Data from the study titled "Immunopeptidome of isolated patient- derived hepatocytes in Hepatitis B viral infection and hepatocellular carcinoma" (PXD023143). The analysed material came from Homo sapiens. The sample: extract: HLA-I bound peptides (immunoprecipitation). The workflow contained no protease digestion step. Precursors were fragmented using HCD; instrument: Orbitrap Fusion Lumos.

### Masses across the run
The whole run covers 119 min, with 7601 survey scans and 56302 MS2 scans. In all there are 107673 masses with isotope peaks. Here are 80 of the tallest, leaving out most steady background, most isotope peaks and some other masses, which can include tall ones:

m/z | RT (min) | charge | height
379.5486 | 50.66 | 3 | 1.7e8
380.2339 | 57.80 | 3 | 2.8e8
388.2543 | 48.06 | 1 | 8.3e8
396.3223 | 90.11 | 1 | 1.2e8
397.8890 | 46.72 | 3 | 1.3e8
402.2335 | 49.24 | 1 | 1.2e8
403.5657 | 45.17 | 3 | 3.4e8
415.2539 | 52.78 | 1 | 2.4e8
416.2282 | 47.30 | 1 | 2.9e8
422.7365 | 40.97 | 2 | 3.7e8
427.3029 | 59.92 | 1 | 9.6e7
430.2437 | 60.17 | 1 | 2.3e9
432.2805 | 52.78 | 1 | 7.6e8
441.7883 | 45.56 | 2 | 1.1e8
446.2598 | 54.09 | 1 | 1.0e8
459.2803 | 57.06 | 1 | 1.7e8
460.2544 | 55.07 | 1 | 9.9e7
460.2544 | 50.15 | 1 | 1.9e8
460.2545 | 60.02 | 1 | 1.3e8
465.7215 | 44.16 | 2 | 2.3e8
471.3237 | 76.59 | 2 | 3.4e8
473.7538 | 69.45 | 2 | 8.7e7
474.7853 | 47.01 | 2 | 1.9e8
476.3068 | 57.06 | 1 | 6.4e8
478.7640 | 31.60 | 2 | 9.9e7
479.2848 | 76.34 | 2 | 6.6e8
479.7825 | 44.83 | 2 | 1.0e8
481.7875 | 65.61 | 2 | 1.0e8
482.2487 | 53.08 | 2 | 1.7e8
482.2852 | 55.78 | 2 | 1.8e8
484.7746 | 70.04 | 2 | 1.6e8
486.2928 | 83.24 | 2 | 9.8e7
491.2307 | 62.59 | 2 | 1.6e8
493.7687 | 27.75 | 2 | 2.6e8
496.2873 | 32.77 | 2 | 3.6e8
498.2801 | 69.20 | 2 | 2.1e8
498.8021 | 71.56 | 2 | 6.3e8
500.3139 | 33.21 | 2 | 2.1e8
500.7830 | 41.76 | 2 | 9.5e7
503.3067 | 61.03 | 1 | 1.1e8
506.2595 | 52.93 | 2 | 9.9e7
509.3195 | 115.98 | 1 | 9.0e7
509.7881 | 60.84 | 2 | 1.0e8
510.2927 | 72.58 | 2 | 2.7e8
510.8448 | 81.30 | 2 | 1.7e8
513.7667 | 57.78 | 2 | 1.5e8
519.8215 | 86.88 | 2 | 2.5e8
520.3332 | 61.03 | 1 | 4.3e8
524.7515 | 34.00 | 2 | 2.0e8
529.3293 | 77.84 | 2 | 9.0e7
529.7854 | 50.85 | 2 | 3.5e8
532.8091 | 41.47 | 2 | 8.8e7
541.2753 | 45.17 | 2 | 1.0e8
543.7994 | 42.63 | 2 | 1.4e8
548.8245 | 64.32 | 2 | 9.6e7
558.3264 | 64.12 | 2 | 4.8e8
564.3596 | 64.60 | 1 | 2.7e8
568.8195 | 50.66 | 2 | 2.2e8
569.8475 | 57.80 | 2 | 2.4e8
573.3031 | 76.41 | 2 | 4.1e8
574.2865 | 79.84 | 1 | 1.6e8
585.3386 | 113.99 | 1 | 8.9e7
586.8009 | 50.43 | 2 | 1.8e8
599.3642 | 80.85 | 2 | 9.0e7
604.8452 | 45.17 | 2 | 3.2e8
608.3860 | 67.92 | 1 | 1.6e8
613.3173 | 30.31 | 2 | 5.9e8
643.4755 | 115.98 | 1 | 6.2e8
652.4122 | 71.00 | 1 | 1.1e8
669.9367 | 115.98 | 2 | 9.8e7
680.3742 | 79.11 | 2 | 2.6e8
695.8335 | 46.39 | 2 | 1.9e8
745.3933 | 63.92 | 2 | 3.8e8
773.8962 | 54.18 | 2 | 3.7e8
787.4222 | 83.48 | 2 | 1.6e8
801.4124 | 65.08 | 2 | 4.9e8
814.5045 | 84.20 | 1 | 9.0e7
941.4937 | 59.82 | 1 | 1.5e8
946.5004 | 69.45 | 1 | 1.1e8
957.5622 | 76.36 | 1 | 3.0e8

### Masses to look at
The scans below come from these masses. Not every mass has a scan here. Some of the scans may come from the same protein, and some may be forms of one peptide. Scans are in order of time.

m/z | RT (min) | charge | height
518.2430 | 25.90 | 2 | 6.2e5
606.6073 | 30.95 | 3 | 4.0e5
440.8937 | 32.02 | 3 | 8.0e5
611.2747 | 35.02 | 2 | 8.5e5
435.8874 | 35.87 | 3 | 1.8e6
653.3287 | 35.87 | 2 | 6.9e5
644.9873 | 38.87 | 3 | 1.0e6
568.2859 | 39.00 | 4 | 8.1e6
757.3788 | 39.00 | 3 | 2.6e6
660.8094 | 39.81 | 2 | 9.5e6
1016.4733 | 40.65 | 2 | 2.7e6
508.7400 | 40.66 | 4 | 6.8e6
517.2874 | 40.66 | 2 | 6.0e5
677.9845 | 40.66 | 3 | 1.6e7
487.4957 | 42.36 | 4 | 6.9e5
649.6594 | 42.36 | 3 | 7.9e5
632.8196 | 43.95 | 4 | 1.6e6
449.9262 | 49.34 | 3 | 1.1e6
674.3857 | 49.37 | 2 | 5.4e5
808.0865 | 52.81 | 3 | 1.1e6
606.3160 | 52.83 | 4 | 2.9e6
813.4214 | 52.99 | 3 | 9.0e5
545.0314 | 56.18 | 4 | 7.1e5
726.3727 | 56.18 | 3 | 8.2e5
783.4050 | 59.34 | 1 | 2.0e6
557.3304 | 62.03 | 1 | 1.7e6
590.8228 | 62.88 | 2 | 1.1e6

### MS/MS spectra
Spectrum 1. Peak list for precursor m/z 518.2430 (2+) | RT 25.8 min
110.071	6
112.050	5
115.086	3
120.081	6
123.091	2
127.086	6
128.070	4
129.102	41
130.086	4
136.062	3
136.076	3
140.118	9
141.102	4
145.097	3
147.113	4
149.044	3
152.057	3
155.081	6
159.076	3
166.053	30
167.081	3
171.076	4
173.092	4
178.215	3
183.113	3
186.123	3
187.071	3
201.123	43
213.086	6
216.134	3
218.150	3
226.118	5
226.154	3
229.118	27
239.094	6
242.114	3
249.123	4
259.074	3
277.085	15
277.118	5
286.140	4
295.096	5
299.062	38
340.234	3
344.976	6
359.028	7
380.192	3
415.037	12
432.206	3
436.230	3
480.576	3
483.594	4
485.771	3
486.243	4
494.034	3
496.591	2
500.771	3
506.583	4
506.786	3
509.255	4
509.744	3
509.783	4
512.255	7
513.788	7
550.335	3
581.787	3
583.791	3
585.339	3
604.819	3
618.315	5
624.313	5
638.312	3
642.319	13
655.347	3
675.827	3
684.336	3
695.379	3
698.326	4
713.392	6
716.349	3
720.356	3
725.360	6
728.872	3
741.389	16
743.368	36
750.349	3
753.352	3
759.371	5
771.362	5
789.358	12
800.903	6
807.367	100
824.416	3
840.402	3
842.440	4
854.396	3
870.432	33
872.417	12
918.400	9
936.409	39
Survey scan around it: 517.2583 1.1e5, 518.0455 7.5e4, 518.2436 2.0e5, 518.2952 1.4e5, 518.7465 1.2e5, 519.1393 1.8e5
Putative IDs:
#1 VEGAREVEM(ox) - high
Source protein: Carbamoyl-phosphate synthase [ammonia], mitochondrial (CPS1, P31327)
Assignments:
159.076 internal EG-CO
166.053 y1
187.071 internal EG
201.123 a2
229.118 b2
277.085 y2-H2O
286.140 b3
295.096 y2
486.243 precursor-CH4SO++
624.313 b6-H2O
642.319 b6
713.392 a7
741.389 b7
743.368 y7-CH4SO
750.349 y6
789.358 y7-H2O
807.367 y7
842.440 a8
870.432 b8
872.417 y8-CH4SO
918.400 y8-H2O
936.409 y8

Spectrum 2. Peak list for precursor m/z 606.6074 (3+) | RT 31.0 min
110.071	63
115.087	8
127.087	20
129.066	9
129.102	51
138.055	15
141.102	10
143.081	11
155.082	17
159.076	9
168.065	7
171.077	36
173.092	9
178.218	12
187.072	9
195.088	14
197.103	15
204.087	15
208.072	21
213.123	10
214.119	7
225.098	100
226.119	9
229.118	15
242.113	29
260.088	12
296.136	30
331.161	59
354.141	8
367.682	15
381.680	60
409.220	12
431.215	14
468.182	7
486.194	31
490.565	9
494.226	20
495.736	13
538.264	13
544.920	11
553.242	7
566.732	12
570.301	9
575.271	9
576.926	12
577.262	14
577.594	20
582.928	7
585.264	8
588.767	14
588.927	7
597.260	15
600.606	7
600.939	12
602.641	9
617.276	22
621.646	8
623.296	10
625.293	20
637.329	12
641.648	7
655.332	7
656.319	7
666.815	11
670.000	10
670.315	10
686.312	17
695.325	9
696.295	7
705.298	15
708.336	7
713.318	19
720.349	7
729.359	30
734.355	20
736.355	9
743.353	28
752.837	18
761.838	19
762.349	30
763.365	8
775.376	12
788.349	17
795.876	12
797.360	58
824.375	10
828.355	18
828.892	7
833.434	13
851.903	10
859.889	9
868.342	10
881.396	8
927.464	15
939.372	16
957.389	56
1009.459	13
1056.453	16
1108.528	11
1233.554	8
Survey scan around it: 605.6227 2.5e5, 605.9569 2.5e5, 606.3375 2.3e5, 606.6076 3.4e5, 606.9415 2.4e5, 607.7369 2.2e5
Putative IDs:
#1 SHAISEHVEDAGVHSGDA - high
Source protein: Carbamoyl-phosphate synthase [ammonia], mitochondrial (CPS1, P31327)
Assignments:
110.071 immonium H
129.066 internal AG
187.072 y2-H2O
197.103 a2
225.098 b2
229.118 internal VE
260.088 internal SGD
296.136 b3
354.141 internal SEH
381.680 b7++
409.220 b4
431.215 b8++
468.182 y5-H2O
486.194 y5
495.736 b9++
553.242 b10++
577.594 y17+++
585.264 y6
588.767 b11++
597.260 y12++
600.606 precursor-H2O+++
600.939 precursor-NH3+++
617.276 b12++
625.293 b6
666.815 b13++
696.295 y14-H2O++
705.298 y14++
713.318 y8
734.355 a7
752.837 y15-H2O++
761.838 y15++
762.349 b7
788.349 y16-H2O++
797.360 y16++
828.355 y9
939.372 y10-H2O
957.389 y10
1056.453 y11
1233.554 b12

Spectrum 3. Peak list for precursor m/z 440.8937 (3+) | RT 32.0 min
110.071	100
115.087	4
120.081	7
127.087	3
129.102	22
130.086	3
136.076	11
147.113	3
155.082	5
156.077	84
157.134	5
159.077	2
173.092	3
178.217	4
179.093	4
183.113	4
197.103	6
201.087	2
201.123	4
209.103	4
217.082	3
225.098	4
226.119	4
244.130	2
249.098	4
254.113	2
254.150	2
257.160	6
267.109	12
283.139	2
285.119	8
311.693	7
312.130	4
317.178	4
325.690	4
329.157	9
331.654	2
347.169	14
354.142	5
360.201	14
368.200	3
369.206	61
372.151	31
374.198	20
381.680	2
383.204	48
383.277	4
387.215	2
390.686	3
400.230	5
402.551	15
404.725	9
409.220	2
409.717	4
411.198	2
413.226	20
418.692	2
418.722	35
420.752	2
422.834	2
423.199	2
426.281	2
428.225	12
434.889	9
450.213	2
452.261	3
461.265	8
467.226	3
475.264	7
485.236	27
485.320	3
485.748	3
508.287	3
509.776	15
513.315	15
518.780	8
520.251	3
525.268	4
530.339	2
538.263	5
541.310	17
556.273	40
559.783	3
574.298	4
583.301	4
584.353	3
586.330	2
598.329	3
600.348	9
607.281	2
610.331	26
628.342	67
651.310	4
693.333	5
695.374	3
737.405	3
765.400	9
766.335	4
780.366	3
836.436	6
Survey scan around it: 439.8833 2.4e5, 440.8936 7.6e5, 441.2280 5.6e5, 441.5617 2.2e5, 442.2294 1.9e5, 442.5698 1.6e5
Putative IDs:
#1 DGRVISHAISEH - high
Source protein: Carbamoyl-phosphate synthase [ammonia], mitochondrial (CPS1, P31327)
Assignments:
110.071 immonium H
156.077 y1
183.113 internal IS-H2O
197.103 internal SH-CO
201.123 internal IS
209.103 internal HA
217.082 internal SE
225.098 internal SH
267.109 y2-H2O
285.119 y2
312.130 b3-NH3
329.157 b3
347.169 y6++
354.142 y3-H2O
372.151 y3
374.198 b7-H2O++
381.680 y7-H2O++
383.204 b7++
390.686 y7++
400.230 a4
402.551 y11+++
409.220 internal ISHA
409.717 b8-H2O++
411.198 b4-NH3
418.722 b8++
426.281 internal GRVI
428.225 b4
434.889 precursor-H2O+++
467.226 y4-H2O
475.264 b9++
485.236 y4
509.776 b10-H2O++
513.315 a5
518.780 b10++
538.263 y5-H2O
541.310 b5
556.273 y5
574.298 b11-H2O++
583.301 b11++
600.348 a6
610.331 b6-H2O
628.342 b6
693.333 y6
737.405 a7
765.400 b7
780.366 y7
836.436 b8

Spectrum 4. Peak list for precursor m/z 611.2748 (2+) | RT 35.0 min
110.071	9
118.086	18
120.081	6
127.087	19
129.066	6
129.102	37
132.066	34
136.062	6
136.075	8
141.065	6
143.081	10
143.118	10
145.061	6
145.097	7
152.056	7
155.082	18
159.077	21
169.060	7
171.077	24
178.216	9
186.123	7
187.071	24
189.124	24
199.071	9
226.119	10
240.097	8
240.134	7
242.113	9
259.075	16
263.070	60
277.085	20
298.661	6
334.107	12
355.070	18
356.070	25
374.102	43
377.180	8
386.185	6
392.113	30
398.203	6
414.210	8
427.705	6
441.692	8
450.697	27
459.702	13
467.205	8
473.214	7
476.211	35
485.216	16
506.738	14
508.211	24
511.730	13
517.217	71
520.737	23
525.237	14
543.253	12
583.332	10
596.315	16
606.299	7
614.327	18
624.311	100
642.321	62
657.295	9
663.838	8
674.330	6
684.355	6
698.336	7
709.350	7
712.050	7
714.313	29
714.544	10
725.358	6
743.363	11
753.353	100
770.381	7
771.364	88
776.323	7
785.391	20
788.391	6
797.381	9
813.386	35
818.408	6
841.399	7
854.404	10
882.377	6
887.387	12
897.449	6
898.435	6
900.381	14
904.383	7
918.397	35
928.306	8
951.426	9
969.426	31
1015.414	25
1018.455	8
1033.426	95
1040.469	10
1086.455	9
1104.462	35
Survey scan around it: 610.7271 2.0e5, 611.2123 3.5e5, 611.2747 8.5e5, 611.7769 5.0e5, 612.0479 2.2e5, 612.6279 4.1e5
Putative IDs:
#1 EGAREVEM(ox)DAV - high
Source protein: Carbamoyl-phosphate synthase [ammonia], mitochondrial (CPS1, P31327)
Assignments:
118.086 y1
129.066 internal GA
159.077 a2
169.060 b2-H2O
187.071 b2
189.124 y2
240.097 b3-H2O
259.075 internal EM(ox)-H2O
263.070 internal M(ox)D
277.085 internal EM(ox)
334.107 internal M(ox)DA
374.102 internal EM(ox)D-H2O
377.180 b7-H2O++
386.185 b7++
392.113 internal EM(ox)D
414.210 b4
450.697 b8-H2O++
459.702 b8++
508.211 b9-H2O++
517.217 b9++
525.237 b5-H2O
543.253 b5
614.327 a6
624.311 b6-H2O
642.321 b6
753.353 b7-H2O
771.364 b7
854.404 b8-CH4SO
900.381 b8-H2O
918.397 b8
969.426 b9-CH4SO
1015.414 b9-H2O
1018.455 y9-NH3
1033.426 b9
1040.469 b10-CH4SO
1086.455 b10-H2O
1104.462 b10

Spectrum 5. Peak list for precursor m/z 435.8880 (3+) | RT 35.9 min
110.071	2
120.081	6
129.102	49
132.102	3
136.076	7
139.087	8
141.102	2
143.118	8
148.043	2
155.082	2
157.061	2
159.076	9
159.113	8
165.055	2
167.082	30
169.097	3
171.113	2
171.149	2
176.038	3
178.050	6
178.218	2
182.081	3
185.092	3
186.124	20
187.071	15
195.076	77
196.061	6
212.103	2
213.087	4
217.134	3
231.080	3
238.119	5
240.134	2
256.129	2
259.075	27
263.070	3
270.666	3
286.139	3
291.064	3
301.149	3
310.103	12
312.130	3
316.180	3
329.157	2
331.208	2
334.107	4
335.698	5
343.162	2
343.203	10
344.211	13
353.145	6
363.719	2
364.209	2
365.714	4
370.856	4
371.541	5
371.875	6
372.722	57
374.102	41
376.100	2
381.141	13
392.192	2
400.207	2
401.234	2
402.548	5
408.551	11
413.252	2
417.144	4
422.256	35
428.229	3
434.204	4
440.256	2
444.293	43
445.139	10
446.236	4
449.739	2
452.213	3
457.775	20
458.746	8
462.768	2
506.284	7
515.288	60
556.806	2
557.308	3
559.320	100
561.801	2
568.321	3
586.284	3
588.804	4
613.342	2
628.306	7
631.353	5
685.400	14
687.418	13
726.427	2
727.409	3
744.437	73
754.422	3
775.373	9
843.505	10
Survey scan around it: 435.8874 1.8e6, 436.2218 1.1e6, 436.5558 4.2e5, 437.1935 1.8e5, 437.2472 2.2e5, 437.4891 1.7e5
Putative IDs:
#1 EM(ox)DAVGKDGRVI - high
Source protein: Carbamoyl-phosphate synthase [ammonia], mitochondrial (CPS1, P31327)
Assignments:
132.102 y1
143.118 internal AV-CO
159.076 internal DA-CO
171.113 internal AV
186.124 internal GK
187.071 internal DA
213.087 b2-CH4SO
259.075 b2-H2O
263.070 internal M(ox)D
286.139 internal DAV
301.149 internal GKD
329.157 internal DGR
334.107 internal M(ox)DA
335.698 y6-NH3++
343.162 internal DAVG
344.211 y6++
363.719 y7-H2O++
364.209 y7-NH3++
372.722 y7++
374.102 b3-H2O
413.252 y8-H2O++
422.256 y8++
444.293 y4
445.139 b4-H2O
457.775 y9++
506.284 y10-H2O++
515.288 y10++
556.806 y11-CH4SO++
557.308 y11-CH4SO++ 13C
559.320 y5
588.804 y11++
687.418 y6
726.427 y7-H2O
727.409 y7-NH3
744.437 y7
843.505 y8

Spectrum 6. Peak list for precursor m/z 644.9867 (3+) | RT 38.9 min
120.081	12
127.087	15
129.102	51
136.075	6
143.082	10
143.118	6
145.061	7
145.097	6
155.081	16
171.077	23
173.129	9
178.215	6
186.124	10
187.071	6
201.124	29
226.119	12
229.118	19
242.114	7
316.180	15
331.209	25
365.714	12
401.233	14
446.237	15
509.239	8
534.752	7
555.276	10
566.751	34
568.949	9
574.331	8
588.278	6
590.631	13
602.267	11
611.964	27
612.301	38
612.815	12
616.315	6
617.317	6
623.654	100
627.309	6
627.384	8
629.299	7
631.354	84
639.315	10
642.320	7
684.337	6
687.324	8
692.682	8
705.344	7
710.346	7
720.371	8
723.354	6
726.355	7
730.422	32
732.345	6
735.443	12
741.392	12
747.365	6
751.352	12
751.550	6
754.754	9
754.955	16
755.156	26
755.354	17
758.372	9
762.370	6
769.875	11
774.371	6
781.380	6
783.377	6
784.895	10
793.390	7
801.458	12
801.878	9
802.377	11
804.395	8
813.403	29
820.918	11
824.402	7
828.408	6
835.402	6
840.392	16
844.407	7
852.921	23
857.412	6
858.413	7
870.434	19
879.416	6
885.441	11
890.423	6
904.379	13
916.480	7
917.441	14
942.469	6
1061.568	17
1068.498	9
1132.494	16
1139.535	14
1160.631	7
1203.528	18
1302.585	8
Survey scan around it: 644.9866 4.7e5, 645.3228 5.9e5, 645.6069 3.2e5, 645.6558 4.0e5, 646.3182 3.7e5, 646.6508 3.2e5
Relative to scan 1, this peptide measures about 897.47 Da heavier. Recurring here: scan 1's b2, b6, b7 and b8.
Putative IDs:
#1 VEGAREVEM(ox)DAVGKDGRV - high
Source protein: Carbamoyl-phosphate synthase [ammonia], mitochondrial (CPS1, P31327)
Assignments:
201.124 a2
229.118 b2
316.180 y6++
331.209 y3
365.714 y7++
401.233 y8++
446.237 y4
509.239 b9++
566.751 b10++
568.949 y16+++
574.331 y5
602.267 b11++
611.964 y17+++
612.301 y17+++ 13C
623.654 precursor-CH4SO+++
631.354 y6
639.315 precursor-NH3+++
642.320 b6
730.422 y7
741.392 b7
801.458 y8
801.878 b15++
802.377 b15++ 13C
820.918 y16-CH4SO++
844.407 y16-NH3++
852.921 y16++
870.434 b8
885.441 y17-CH4SO++
916.480 y9
917.441 y17++
1068.498 b10-CH4SO
1132.494 b10
1139.535 b11-CH4SO
1203.528 b11

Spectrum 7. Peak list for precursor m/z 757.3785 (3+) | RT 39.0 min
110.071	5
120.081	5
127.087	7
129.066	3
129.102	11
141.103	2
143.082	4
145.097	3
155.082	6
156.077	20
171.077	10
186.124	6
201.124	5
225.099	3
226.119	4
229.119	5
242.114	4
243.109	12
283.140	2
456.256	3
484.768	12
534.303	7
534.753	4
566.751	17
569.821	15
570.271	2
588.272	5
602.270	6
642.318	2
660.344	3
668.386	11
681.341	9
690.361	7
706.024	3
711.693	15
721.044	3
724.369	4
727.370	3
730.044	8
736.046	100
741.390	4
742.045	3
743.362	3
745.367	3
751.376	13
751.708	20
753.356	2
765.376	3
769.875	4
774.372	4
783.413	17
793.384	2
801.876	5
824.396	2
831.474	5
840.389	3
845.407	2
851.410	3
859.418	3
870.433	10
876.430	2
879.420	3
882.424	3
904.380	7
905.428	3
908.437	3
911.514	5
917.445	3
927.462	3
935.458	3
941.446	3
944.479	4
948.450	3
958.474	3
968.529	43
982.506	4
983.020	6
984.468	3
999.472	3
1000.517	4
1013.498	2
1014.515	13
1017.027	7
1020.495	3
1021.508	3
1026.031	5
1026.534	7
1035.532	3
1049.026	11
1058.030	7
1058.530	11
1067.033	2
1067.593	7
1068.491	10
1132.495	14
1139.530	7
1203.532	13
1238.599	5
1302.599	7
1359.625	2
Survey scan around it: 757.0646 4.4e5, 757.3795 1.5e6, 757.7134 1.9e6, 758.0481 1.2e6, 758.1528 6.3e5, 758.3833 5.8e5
Relative to scan 6, the neutral mass is about 337.18 Da heavier. The peaks in common include that scan's b6, b7, b8, b10, b10++, b11, b11++ and b15++. Moved by the same mass, divided by the ion's charge: that scan's y3 to 668.386 (y6 here), y4 to 783.413 (y7 here), y5 to 911.514 (y8 here), y6 to 968.529 (y9 here), y6++ to 484.768 (y9++ here).
Putative IDs:
#1 VEGAREVEM(ox)DAVGKDGRVISH - high
Source protein: Carbamoyl-phosphate synthase [ammonia], mitochondrial (CPS1, P31327)
Assignments:
110.071 immonium H
129.066 internal GA
156.077 y1
186.124 internal GK
201.124 a2
225.099 y2-H2O
229.119 b2
243.109 y2
456.256 y8++
484.768 y9++
534.303 y10++
566.751 b10++
569.821 y11++
602.270 b11++
642.318 b6
668.386 y6
681.341 y19+++
724.369 b7-NH3
736.046 precursor-CH4SO+++
741.390 b7
751.376 precursor-H2O+++
751.708 precursor-NH3+++
765.376 y14++
783.413 y7
801.876 b15++
870.433 b8
908.437 b17++
911.514 y8
968.529 y9
1014.515 b19++
1021.508 y19++
1049.026 b20-H2O++
1058.030 b20++
1058.530 b20++ 13C
1067.593 y10
1068.491 b10-CH4SO
1132.495 b10
1139.530 b11-CH4SO
1203.532 b11
1238.599 b12-CH4SO
1302.599 b12
1359.625 b13

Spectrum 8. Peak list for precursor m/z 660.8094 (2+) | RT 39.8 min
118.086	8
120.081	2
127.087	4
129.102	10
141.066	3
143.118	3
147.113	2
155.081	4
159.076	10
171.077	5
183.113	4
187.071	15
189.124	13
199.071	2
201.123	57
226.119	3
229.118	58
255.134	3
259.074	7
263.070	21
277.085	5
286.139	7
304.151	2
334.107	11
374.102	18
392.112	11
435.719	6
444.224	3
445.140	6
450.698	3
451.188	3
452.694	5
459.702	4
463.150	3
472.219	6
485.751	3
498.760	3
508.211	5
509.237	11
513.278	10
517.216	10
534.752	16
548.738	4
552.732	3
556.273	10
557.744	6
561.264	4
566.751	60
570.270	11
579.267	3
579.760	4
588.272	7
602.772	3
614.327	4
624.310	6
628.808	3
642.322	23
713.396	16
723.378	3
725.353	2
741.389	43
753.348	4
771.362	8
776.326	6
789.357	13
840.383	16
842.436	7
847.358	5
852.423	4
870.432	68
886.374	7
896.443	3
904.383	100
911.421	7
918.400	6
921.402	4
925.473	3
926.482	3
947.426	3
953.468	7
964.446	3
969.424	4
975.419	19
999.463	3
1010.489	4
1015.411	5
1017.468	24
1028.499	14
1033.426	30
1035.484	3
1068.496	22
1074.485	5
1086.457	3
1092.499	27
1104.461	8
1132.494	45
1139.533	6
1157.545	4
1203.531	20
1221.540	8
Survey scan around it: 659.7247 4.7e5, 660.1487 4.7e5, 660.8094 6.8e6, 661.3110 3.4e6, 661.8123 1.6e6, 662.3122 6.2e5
Relative to scan 4, this peptide measures about 99.07 Da heavier. The peaks in common include that scan's y1 and y2. Moved by the same mass: that scan's b2 to 286.139 (b3 here), b4 to 513.278 (b5 here), b5 to 642.322 (b6 here), b6 to 741.389 (b7 here), b7 to 870.432 (b8 here).
Putative IDs:
#1 VEGAREVEM(ox)DAV - high
Source protein: Carbamoyl-phosphate synthase [ammonia], mitochondrial (CPS1, P31327)
Assignments:
118.086 y1
159.076 internal EG-CO
187.071 internal EG
189.124 y2
201.123 a2
229.118 b2
259.074 internal EM(ox)-H2O
263.070 internal M(ox)D
277.085 internal EM(ox)
286.139 b3
304.151 y3
334.107 internal M(ox)DA
374.102 internal EM(ox)D-H2O
392.112 internal EM(ox)D
435.719 b8++
451.188 y4
463.150 internal EM(ox)DA
509.237 b9++
513.278 b5
557.744 b10-H2O++
566.751 b10++
614.327 a6
624.310 b6-H2O
628.808 precursor-CH4SO++
642.322 b6
713.396 a7
723.378 b7-H2O
741.389 b7
842.436 a8
852.423 b8-H2O
870.432 b8
953.468 b9-CH4SO
964.446 y8
999.463 b9-H2O
1017.468 b9
1028.499 y10-CH4SO
1035.484 y9
1068.496 b10-CH4SO
1074.485 y10-H2O
1092.499 y10
1132.494 b10
1139.533 b11-CH4SO
1157.545 y11-CH4SO
1203.531 b11
1221.540 y11

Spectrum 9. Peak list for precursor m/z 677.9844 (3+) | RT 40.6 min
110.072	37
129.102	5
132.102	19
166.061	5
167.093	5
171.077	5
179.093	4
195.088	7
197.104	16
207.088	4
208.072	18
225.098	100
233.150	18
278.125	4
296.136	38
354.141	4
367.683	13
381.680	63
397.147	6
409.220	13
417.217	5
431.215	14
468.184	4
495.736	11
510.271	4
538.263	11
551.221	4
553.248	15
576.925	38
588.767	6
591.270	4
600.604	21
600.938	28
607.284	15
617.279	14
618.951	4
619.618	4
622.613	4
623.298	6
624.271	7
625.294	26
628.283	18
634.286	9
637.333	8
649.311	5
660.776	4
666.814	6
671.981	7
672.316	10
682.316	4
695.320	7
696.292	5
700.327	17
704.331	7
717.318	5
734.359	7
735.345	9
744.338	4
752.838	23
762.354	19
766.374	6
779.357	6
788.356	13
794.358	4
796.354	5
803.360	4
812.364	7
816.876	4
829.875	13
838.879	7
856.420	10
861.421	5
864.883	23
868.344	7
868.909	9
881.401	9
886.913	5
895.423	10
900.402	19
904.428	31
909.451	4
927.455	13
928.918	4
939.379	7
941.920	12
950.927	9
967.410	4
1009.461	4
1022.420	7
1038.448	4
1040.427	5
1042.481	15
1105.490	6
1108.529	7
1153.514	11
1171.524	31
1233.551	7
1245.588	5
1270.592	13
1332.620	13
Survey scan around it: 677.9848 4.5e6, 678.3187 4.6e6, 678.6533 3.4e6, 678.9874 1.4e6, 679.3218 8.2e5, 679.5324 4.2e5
Compared with scan 2, this peptide measures about 214.13 Da heavier. Shared peaks include that scan's b7++, b8++, b9++, b10++, b11++, b12, b12++ and b13++. Moved by the same mass: scan 2's y5 to 700.327 (y7 here), y8 to 927.455 (y10 here), y9 to 1042.481 (y11 here), y10 to 1171.524 (y12 here), y11 to 1270.592 (y13 here).
Putative IDs:
#1 SHAISEHVEDAGVHSGDATL - high
Source protein: Carbamoyl-phosphate synthase [ammonia], mitochondrial (CPS1, P31327)
Assignments:
110.072 immonium H
132.102 y1
197.104 a2
207.088 b2-H2O
225.098 b2
233.150 y2
278.125 b3-H2O
296.136 b3
354.141 internal SEH
381.680 b7++
397.147 internal HSGD
409.220 b4
431.215 b8++
495.736 b9++
553.248 b10++
588.767 b11++
607.284 b6-H2O
617.279 b12++
625.294 b6
666.814 b13++
671.981 precursor-H2O+++
672.316 precursor-NH3+++
682.316 y7-H2O
695.320 y14-H2O++
700.327 y7
704.331 y14++
734.359 a7
735.345 b14++
744.338 b7-H2O
762.354 b7
803.360 y16-H2O++
812.364 y16++
856.420 y9
861.421 b8
864.883 b17++
868.909 y17++
895.423 y18-H2O++
900.402 b18++
904.428 y18++
909.451 y10-H2O
927.455 y10
941.920 b19-H2O++
950.927 b19++
1042.481 y11
1105.490 b10
1153.514 y12-H2O
1171.524 y12
1233.551 b12
1270.592 y13
1332.620 b13

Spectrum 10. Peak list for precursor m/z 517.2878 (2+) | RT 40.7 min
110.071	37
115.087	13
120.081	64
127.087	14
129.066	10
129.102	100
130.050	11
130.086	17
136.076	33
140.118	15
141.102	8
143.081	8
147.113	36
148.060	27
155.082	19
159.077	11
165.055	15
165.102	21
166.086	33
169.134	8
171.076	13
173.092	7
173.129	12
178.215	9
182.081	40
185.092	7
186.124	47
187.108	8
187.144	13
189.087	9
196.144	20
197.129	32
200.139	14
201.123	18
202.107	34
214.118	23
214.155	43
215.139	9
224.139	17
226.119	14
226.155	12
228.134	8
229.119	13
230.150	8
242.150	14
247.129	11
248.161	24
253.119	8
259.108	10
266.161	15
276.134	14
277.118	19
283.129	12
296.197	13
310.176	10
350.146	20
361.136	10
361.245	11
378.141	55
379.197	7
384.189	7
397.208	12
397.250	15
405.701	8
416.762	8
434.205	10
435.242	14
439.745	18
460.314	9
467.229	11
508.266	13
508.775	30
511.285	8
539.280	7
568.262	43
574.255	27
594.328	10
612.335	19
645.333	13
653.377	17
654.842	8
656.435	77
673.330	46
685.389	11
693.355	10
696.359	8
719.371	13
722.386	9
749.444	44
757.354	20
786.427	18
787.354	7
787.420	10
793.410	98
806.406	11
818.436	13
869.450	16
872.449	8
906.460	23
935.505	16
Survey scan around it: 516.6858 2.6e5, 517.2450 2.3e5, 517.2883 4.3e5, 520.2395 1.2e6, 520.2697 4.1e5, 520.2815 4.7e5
Putative IDs:
#1 (pyro)-QEHPVVLTK - high
Source protein: Carbamoyl-phosphate synthase [ammonia], mitochondrial (CPS1, P31327)
Assignments:
110.071 immonium H
129.102 y1-H2O
130.086 y1-NH3
147.113 y1
230.150 y2-H2O
248.161 y2
296.197 internal PVV
350.146 a3
361.245 y3
378.141 b3
397.250 y7++
460.314 y4
508.775 precursor-NH3++
645.333 a6
656.435 y6
673.330 b6
869.450 b8-H2O

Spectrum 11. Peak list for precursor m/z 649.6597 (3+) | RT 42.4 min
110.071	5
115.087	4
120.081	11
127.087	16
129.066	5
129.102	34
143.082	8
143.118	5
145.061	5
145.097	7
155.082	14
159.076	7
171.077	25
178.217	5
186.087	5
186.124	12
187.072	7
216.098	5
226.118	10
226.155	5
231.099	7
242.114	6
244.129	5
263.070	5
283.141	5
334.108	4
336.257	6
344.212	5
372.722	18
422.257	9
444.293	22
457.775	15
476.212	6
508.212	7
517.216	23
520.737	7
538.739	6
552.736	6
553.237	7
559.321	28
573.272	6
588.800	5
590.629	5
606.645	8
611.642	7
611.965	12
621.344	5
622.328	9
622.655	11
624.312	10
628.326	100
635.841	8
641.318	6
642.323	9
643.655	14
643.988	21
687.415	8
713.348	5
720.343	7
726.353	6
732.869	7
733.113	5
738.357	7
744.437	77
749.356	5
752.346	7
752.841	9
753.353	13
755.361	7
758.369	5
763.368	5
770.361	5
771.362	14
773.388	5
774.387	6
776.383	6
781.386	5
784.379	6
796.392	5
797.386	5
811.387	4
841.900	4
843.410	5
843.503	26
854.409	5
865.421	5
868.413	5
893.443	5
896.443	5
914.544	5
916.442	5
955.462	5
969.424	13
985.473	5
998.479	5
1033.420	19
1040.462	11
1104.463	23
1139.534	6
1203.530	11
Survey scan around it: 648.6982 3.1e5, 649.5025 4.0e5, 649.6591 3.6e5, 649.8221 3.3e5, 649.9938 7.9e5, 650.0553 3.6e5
Compared with scan 5, this peptide measures about 641.32 Da heavier. Recurring here: that scan's y6, y6++, y7, y7++, y8, y8++, y9++ and y11++.
Putative IDs:
#1 EGAREVEM(ox)DAVGKDGRVI - high
Source protein: Carbamoyl-phosphate synthase [ammonia], mitochondrial (CPS1, P31327)
Assignments:
129.066 internal GA
159.076 a2
186.124 internal GK
187.072 b2
244.129 internal KD
263.070 internal M(ox)D
334.108 internal M(ox)DA
344.212 y6++
372.722 y7++
422.257 y8++
444.293 y4
457.775 y9++
508.212 b9-H2O++
517.216 b9++
552.736 b10++
553.237 b10++ 13C
559.321 y5
588.800 y11++
606.645 y17+++
624.312 b6-H2O
628.326 precursor-CH4SO+++
642.323 b6
643.655 precursor-H2O+++
643.988 precursor-NH3+++
687.415 y6
744.437 y7
752.346 b14++
752.841 b14++ 13C
753.353 b7-H2O
771.362 b7
843.503 y8
914.544 y9
969.424 b9-CH4SO
1033.420 b9
1040.462 b10-CH4SO
1104.463 b10
1139.534 b11-CH4SO
1203.530 b11

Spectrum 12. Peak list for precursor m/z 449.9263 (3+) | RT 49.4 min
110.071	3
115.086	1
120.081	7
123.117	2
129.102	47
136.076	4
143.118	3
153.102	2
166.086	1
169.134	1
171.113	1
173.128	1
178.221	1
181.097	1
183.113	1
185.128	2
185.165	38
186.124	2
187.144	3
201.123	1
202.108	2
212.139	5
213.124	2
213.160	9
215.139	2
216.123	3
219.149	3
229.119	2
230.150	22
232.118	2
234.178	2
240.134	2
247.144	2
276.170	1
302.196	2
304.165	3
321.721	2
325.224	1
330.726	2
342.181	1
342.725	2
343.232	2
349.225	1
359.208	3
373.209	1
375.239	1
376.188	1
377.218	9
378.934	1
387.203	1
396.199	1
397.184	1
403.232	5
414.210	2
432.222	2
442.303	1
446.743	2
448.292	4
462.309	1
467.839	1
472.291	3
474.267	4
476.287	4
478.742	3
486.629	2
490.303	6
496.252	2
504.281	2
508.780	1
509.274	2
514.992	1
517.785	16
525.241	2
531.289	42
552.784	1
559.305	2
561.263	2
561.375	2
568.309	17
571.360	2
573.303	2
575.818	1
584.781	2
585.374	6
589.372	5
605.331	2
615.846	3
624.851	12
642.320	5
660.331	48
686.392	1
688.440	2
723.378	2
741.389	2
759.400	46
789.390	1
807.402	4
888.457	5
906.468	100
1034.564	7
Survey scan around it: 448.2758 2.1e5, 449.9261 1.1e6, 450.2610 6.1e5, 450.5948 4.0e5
Putative IDs:
#1 VLTKFVEGAREV - high
Source protein: Carbamoyl-phosphate synthase [ammonia], mitochondrial (CPS1, P31327)
Assignments:
120.081 immonium F
185.165 a2
187.144 internal LT-CO
212.139 internal TK-H2O
213.160 b2
215.139 internal LT
219.149 internal FV-CO
229.119 y2-H2O
230.150 internal TK
247.144 internal FV
276.170 internal KF
325.224 internal LTK-H2O
343.232 internal LTK
359.208 internal TKF-H2O
375.239 internal KFV
376.188 internal FVE
377.218 internal TKF
403.232 y3
414.210 internal EGAR
442.303 b4
474.267 y4
476.287 internal TKFV
490.303 internal LTKF
504.281 internal KFVE
508.780 y9-H2O++
509.274 y9-NH3++
517.785 y9++
531.289 y5
559.305 y10-H2O++
561.375 a5
568.309 y10++
571.360 b5-H2O
589.372 b5
615.846 b11++
624.851 y11++
642.320 y6-H2O
660.331 y6
688.440 b6
741.389 y7-H2O
759.400 y7
888.457 y8-H2O
906.468 y8
1034.564 y9

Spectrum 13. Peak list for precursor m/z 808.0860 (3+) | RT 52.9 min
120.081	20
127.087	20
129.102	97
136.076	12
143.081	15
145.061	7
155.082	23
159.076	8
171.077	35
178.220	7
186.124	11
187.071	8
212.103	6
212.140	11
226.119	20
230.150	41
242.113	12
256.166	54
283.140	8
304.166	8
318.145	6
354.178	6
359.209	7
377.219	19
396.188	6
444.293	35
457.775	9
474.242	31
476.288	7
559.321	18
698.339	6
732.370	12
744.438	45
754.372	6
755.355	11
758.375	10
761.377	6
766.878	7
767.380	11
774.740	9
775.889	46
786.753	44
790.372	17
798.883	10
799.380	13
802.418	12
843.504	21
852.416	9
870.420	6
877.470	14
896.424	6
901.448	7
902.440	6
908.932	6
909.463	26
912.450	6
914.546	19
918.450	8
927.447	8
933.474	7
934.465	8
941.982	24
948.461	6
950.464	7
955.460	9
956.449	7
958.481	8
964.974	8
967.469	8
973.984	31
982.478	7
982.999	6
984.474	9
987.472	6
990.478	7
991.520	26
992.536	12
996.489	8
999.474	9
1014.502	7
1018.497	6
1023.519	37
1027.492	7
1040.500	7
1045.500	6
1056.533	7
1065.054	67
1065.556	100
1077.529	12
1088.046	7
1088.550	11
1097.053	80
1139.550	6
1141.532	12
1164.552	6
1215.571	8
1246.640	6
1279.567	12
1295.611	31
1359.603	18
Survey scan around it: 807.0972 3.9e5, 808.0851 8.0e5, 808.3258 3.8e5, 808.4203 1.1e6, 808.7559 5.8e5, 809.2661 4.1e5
Relative to scan 11, this peptide measures about 475.28 Da heavier. Recurring here: that scan's y4, y5, y7, y8, y9 and y9++. Shifted by that mass, divided by the ion's charge: scan 11's b7 to 1246.640 (b11 here), b10++ to 790.372 (b14++ here).
Putative IDs:
#1 TKFVEGAREVEM(ox)DAVGKDGRVI - high
Source protein: Carbamoyl-phosphate synthase [ammonia], mitochondrial (CPS1, P31327)
Assignments:
120.081 immonium F
212.140 b2-H2O
230.150 b2
359.209 b3-H2O
377.219 b3
444.293 y4
457.775 y9++
476.288 b4
559.321 y5
744.438 y7
758.375 y14-H2O++
767.380 y14++
786.753 precursor-CH4SO+++
790.372 b14++
802.418 precursor-NH3+++
843.504 y8
877.470 y17-CH4SO++
909.463 y17++
914.546 y9
941.982 y18-CH4SO++
964.974 y18-H2O++
973.984 y18++
991.520 y19-CH4SO++
1014.502 y19-H2O++
1018.497 b19++
1023.519 y19++
1065.054 y20-CH4SO++
1065.556 y20-CH4SO++ 13C
1088.550 y20-NH3++
1097.053 y20++
1246.640 b11

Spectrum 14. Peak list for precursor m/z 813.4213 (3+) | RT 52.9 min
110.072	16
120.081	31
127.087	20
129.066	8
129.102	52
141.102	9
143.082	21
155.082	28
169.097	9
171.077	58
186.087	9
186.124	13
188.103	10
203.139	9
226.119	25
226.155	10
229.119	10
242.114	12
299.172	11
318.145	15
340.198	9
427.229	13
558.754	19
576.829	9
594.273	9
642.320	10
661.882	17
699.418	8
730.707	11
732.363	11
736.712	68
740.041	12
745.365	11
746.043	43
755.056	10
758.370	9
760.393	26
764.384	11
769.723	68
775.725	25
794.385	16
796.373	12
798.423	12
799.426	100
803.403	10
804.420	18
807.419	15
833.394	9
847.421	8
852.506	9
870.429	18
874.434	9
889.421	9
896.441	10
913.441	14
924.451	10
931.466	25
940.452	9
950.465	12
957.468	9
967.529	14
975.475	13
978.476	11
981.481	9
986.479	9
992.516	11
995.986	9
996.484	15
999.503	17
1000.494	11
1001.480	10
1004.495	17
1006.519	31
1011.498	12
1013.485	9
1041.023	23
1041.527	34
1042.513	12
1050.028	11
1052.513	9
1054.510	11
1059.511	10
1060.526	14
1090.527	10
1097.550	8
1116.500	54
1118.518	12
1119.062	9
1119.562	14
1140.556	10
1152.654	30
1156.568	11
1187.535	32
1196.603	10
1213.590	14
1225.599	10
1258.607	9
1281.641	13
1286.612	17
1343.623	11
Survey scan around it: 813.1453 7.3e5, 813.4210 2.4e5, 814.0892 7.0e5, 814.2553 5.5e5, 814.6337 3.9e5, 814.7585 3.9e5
Against scan 7, the neutral mass is about 168.13 Da heavier. Recurring here: scan 7's b2, b6 and b8.
Putative IDs:
#1 VEGAREVEMDAVGKDGRVISHAI - high
Source protein: Carbamoyl-phosphate synthase [ammonia], mitochondrial (CPS1, P31327)
Assignments:
110.072 immonium H
203.139 y2
229.119 b2
340.198 y3
427.229 y4
558.754 b10++
576.829 y11++
594.273 b11++
642.320 b6
661.882 y13++
807.419 precursor-H2O+++
852.506 y8
870.429 b8
967.529 y9
1001.480 b9
1006.519 b19++
1041.023 b20-H2O++
1041.527 y19++
1050.028 b20++
1116.500 b10
1152.654 y11
1187.535 b11
1258.607 a12
1286.612 b12
1343.623 b13

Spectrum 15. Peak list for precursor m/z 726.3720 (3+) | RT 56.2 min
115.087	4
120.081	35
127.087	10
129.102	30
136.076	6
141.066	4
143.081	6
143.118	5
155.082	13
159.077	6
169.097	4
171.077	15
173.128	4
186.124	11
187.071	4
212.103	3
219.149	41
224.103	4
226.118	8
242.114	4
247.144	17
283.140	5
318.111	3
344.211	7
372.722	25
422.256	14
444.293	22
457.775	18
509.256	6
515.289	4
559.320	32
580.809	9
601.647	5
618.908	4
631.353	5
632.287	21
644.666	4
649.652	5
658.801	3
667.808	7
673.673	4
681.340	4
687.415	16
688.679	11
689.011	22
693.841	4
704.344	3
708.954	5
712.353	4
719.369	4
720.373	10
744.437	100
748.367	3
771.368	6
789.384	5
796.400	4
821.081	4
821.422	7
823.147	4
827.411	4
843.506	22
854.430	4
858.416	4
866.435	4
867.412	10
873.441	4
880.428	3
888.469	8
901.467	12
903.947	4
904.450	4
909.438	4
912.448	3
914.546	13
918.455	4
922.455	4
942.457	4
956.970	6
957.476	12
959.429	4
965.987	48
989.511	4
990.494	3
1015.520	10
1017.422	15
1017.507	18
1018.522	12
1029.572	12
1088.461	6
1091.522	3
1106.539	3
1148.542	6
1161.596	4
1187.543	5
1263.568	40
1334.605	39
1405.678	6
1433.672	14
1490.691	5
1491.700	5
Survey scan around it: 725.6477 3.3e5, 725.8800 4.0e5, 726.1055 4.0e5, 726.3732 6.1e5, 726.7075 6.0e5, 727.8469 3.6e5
Against scan 11, this peptide measures about 230.14 Da heavier. Shared peaks include that scan's y6, y6++, y7, y7++, y8, y8++, y9 and y9++. Shifted by that mass, divided by the ion's charge: scan 11's b9 to 1263.568 (b11 here), b9++ to 632.287 (b11++ here), b10 to 1334.605 (b12 here), b10++ to 667.808 (b12++ here), b11 to 1433.672 (b13 here).
Putative IDs:
#1 FVEGAREVEMDAVGKDGRVI - high
Source protein: Carbamoyl-phosphate synthase [ammonia], mitochondrial (CPS1, P31327)
Assignments:
120.081 immonium F
159.077 internal EG-CO
186.124 internal GK
187.071 internal EG
219.149 a2
247.144 b2
318.111 internal MDA
344.211 y6++
372.722 y7++
422.256 y8++
444.293 y4
457.775 y9++
509.256 b9++
515.289 y10++
559.320 y5
580.809 y11++
632.287 b11++
658.801 b12-H2O++
667.808 b12++
687.415 y6
720.373 precursor-H2O+++
744.437 y7
789.384 b7
843.506 y8
867.412 b16++
901.467 y17++
914.546 y9
957.476 y18-NH3++
965.987 y18++
989.511 a9
1015.520 y19++
1017.507 b9
1029.572 y10
1148.542 b10
1263.568 b11
1334.605 b12
1405.678 a13
1433.672 b13
1490.691 b14
1491.700 b14 13C

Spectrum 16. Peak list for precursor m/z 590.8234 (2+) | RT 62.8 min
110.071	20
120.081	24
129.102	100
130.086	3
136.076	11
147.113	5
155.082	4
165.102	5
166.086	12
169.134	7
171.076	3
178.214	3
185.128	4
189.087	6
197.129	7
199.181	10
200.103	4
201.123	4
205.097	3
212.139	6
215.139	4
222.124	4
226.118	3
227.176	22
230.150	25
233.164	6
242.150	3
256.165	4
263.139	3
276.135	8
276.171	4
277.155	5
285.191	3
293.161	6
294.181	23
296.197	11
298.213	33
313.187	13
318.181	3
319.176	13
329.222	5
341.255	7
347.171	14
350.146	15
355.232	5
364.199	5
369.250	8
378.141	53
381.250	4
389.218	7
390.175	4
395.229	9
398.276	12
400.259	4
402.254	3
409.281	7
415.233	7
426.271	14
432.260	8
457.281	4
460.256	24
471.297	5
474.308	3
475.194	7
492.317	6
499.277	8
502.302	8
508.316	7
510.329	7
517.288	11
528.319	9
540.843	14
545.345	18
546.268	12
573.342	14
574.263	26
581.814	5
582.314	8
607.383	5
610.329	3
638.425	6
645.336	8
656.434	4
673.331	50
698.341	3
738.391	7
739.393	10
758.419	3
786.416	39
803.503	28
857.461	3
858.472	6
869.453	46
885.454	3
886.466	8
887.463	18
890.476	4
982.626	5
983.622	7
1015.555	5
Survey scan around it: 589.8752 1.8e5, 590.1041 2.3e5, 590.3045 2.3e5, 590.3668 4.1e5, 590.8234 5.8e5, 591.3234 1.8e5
Compared with scan 10, this peptide measures about 147.07 Da heavier. Recurring here: scan 10's b3 and b6. Shifted by that mass: scan 10's y1 to 294.181 (y2 here), y2 to 395.229 (y3 here), y3 to 508.316 (y4 here), y4 to 607.383 (y5 here), y6 to 803.503 (y7 here).
Putative IDs:
#1 (pyro)-QEHPVVLTKF - high
Source protein: Carbamoyl-phosphate synthase [ammonia], mitochondrial (CPS1, P31327)
Assignments:
110.071 immonium H
120.081 immonium F
166.086 y1
276.171 y2-H2O
277.155 y2-NH3
294.181 y2
296.197 internal PVV
350.146 a3
378.141 b3
395.229 y3
402.254 y7++
409.281 internal PVVL
475.194 b4
499.277 b9-H2O++
508.316 y4
510.329 internal PVVLT
546.268 a5
574.263 b5
581.814 precursor-H2O++
582.314 precursor-NH3++
607.383 y5
638.425 internal PVVLTK
645.336 a6
673.331 b6
758.419 a7
786.416 b7
803.503 y7
869.453 b8-H2O
887.463 b8
1015.555 b9

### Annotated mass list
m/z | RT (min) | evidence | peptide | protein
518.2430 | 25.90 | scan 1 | VEGAREVEM(ox) | CPS1
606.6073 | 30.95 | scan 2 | SHAISEHVEDAGVHSGDA | CPS1
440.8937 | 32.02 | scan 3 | DGRVISHAISEH | CPS1
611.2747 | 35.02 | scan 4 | EGAREVEM(ox)DAV | CPS1
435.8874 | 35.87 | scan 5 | EM(ox)DAVGKDGRVI | CPS1
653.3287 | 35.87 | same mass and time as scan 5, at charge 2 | EM(ox)DAVGKDGRVI | CPS1
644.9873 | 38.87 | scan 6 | VEGAREVEM(ox)DAVGKDGRV | CPS1
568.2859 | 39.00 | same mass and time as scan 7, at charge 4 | VEGAREVEM(ox)DAVGKDGRVISH | CPS1
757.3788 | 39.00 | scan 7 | VEGAREVEM(ox)DAVGKDGRVISH | CPS1
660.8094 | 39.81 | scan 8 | VEGAREVEM(ox)DAV | CPS1
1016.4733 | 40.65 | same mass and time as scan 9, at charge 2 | SHAISEHVEDAGVHSGDATL | CPS1
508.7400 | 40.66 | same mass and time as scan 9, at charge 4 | SHAISEHVEDAGVHSGDATL | CPS1
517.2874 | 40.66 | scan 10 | (pyro)-QEHPVVLTK | CPS1
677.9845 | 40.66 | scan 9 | SHAISEHVEDAGVHSGDATL | CPS1
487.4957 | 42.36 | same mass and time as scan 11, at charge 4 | EGAREVEM(ox)DAVGKDGRVI | CPS1
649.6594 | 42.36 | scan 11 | EGAREVEM(ox)DAVGKDGRVI | CPS1
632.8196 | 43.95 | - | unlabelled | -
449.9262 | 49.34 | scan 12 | VLTKFVEGAREV | CPS1
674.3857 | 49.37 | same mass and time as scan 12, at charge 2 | VLTKFVEGAREV | CPS1
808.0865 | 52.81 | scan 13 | TKFVEGAREVEM(ox)DAVGKDGRVI | CPS1
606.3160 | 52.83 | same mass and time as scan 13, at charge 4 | TKFVEGAREVEM(ox)DAVGKDGRVI | CPS1
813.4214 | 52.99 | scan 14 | VEGAREVEMDAVGKDGRVISHAI | CPS1
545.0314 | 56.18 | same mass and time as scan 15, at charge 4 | FVEGAREVEMDAVGKDGRVI | CPS1
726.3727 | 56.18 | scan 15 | FVEGAREVEMDAVGKDGRVI | CPS1
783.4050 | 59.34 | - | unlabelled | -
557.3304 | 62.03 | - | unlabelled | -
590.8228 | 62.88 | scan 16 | (pyro)-QEHPVVLTKF | CPS1

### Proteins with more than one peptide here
- Scans 1, 2, 3, 4, 5, 6, 7, 8, 9, 10, 11, 12, 13, 14, 15 and 16: 16 peptides of Carbamoyl-phosphate synthase [ammonia], mitochondrial (CPS1, P31327). These scans cover residues 1160-1208 of its 1500 residues.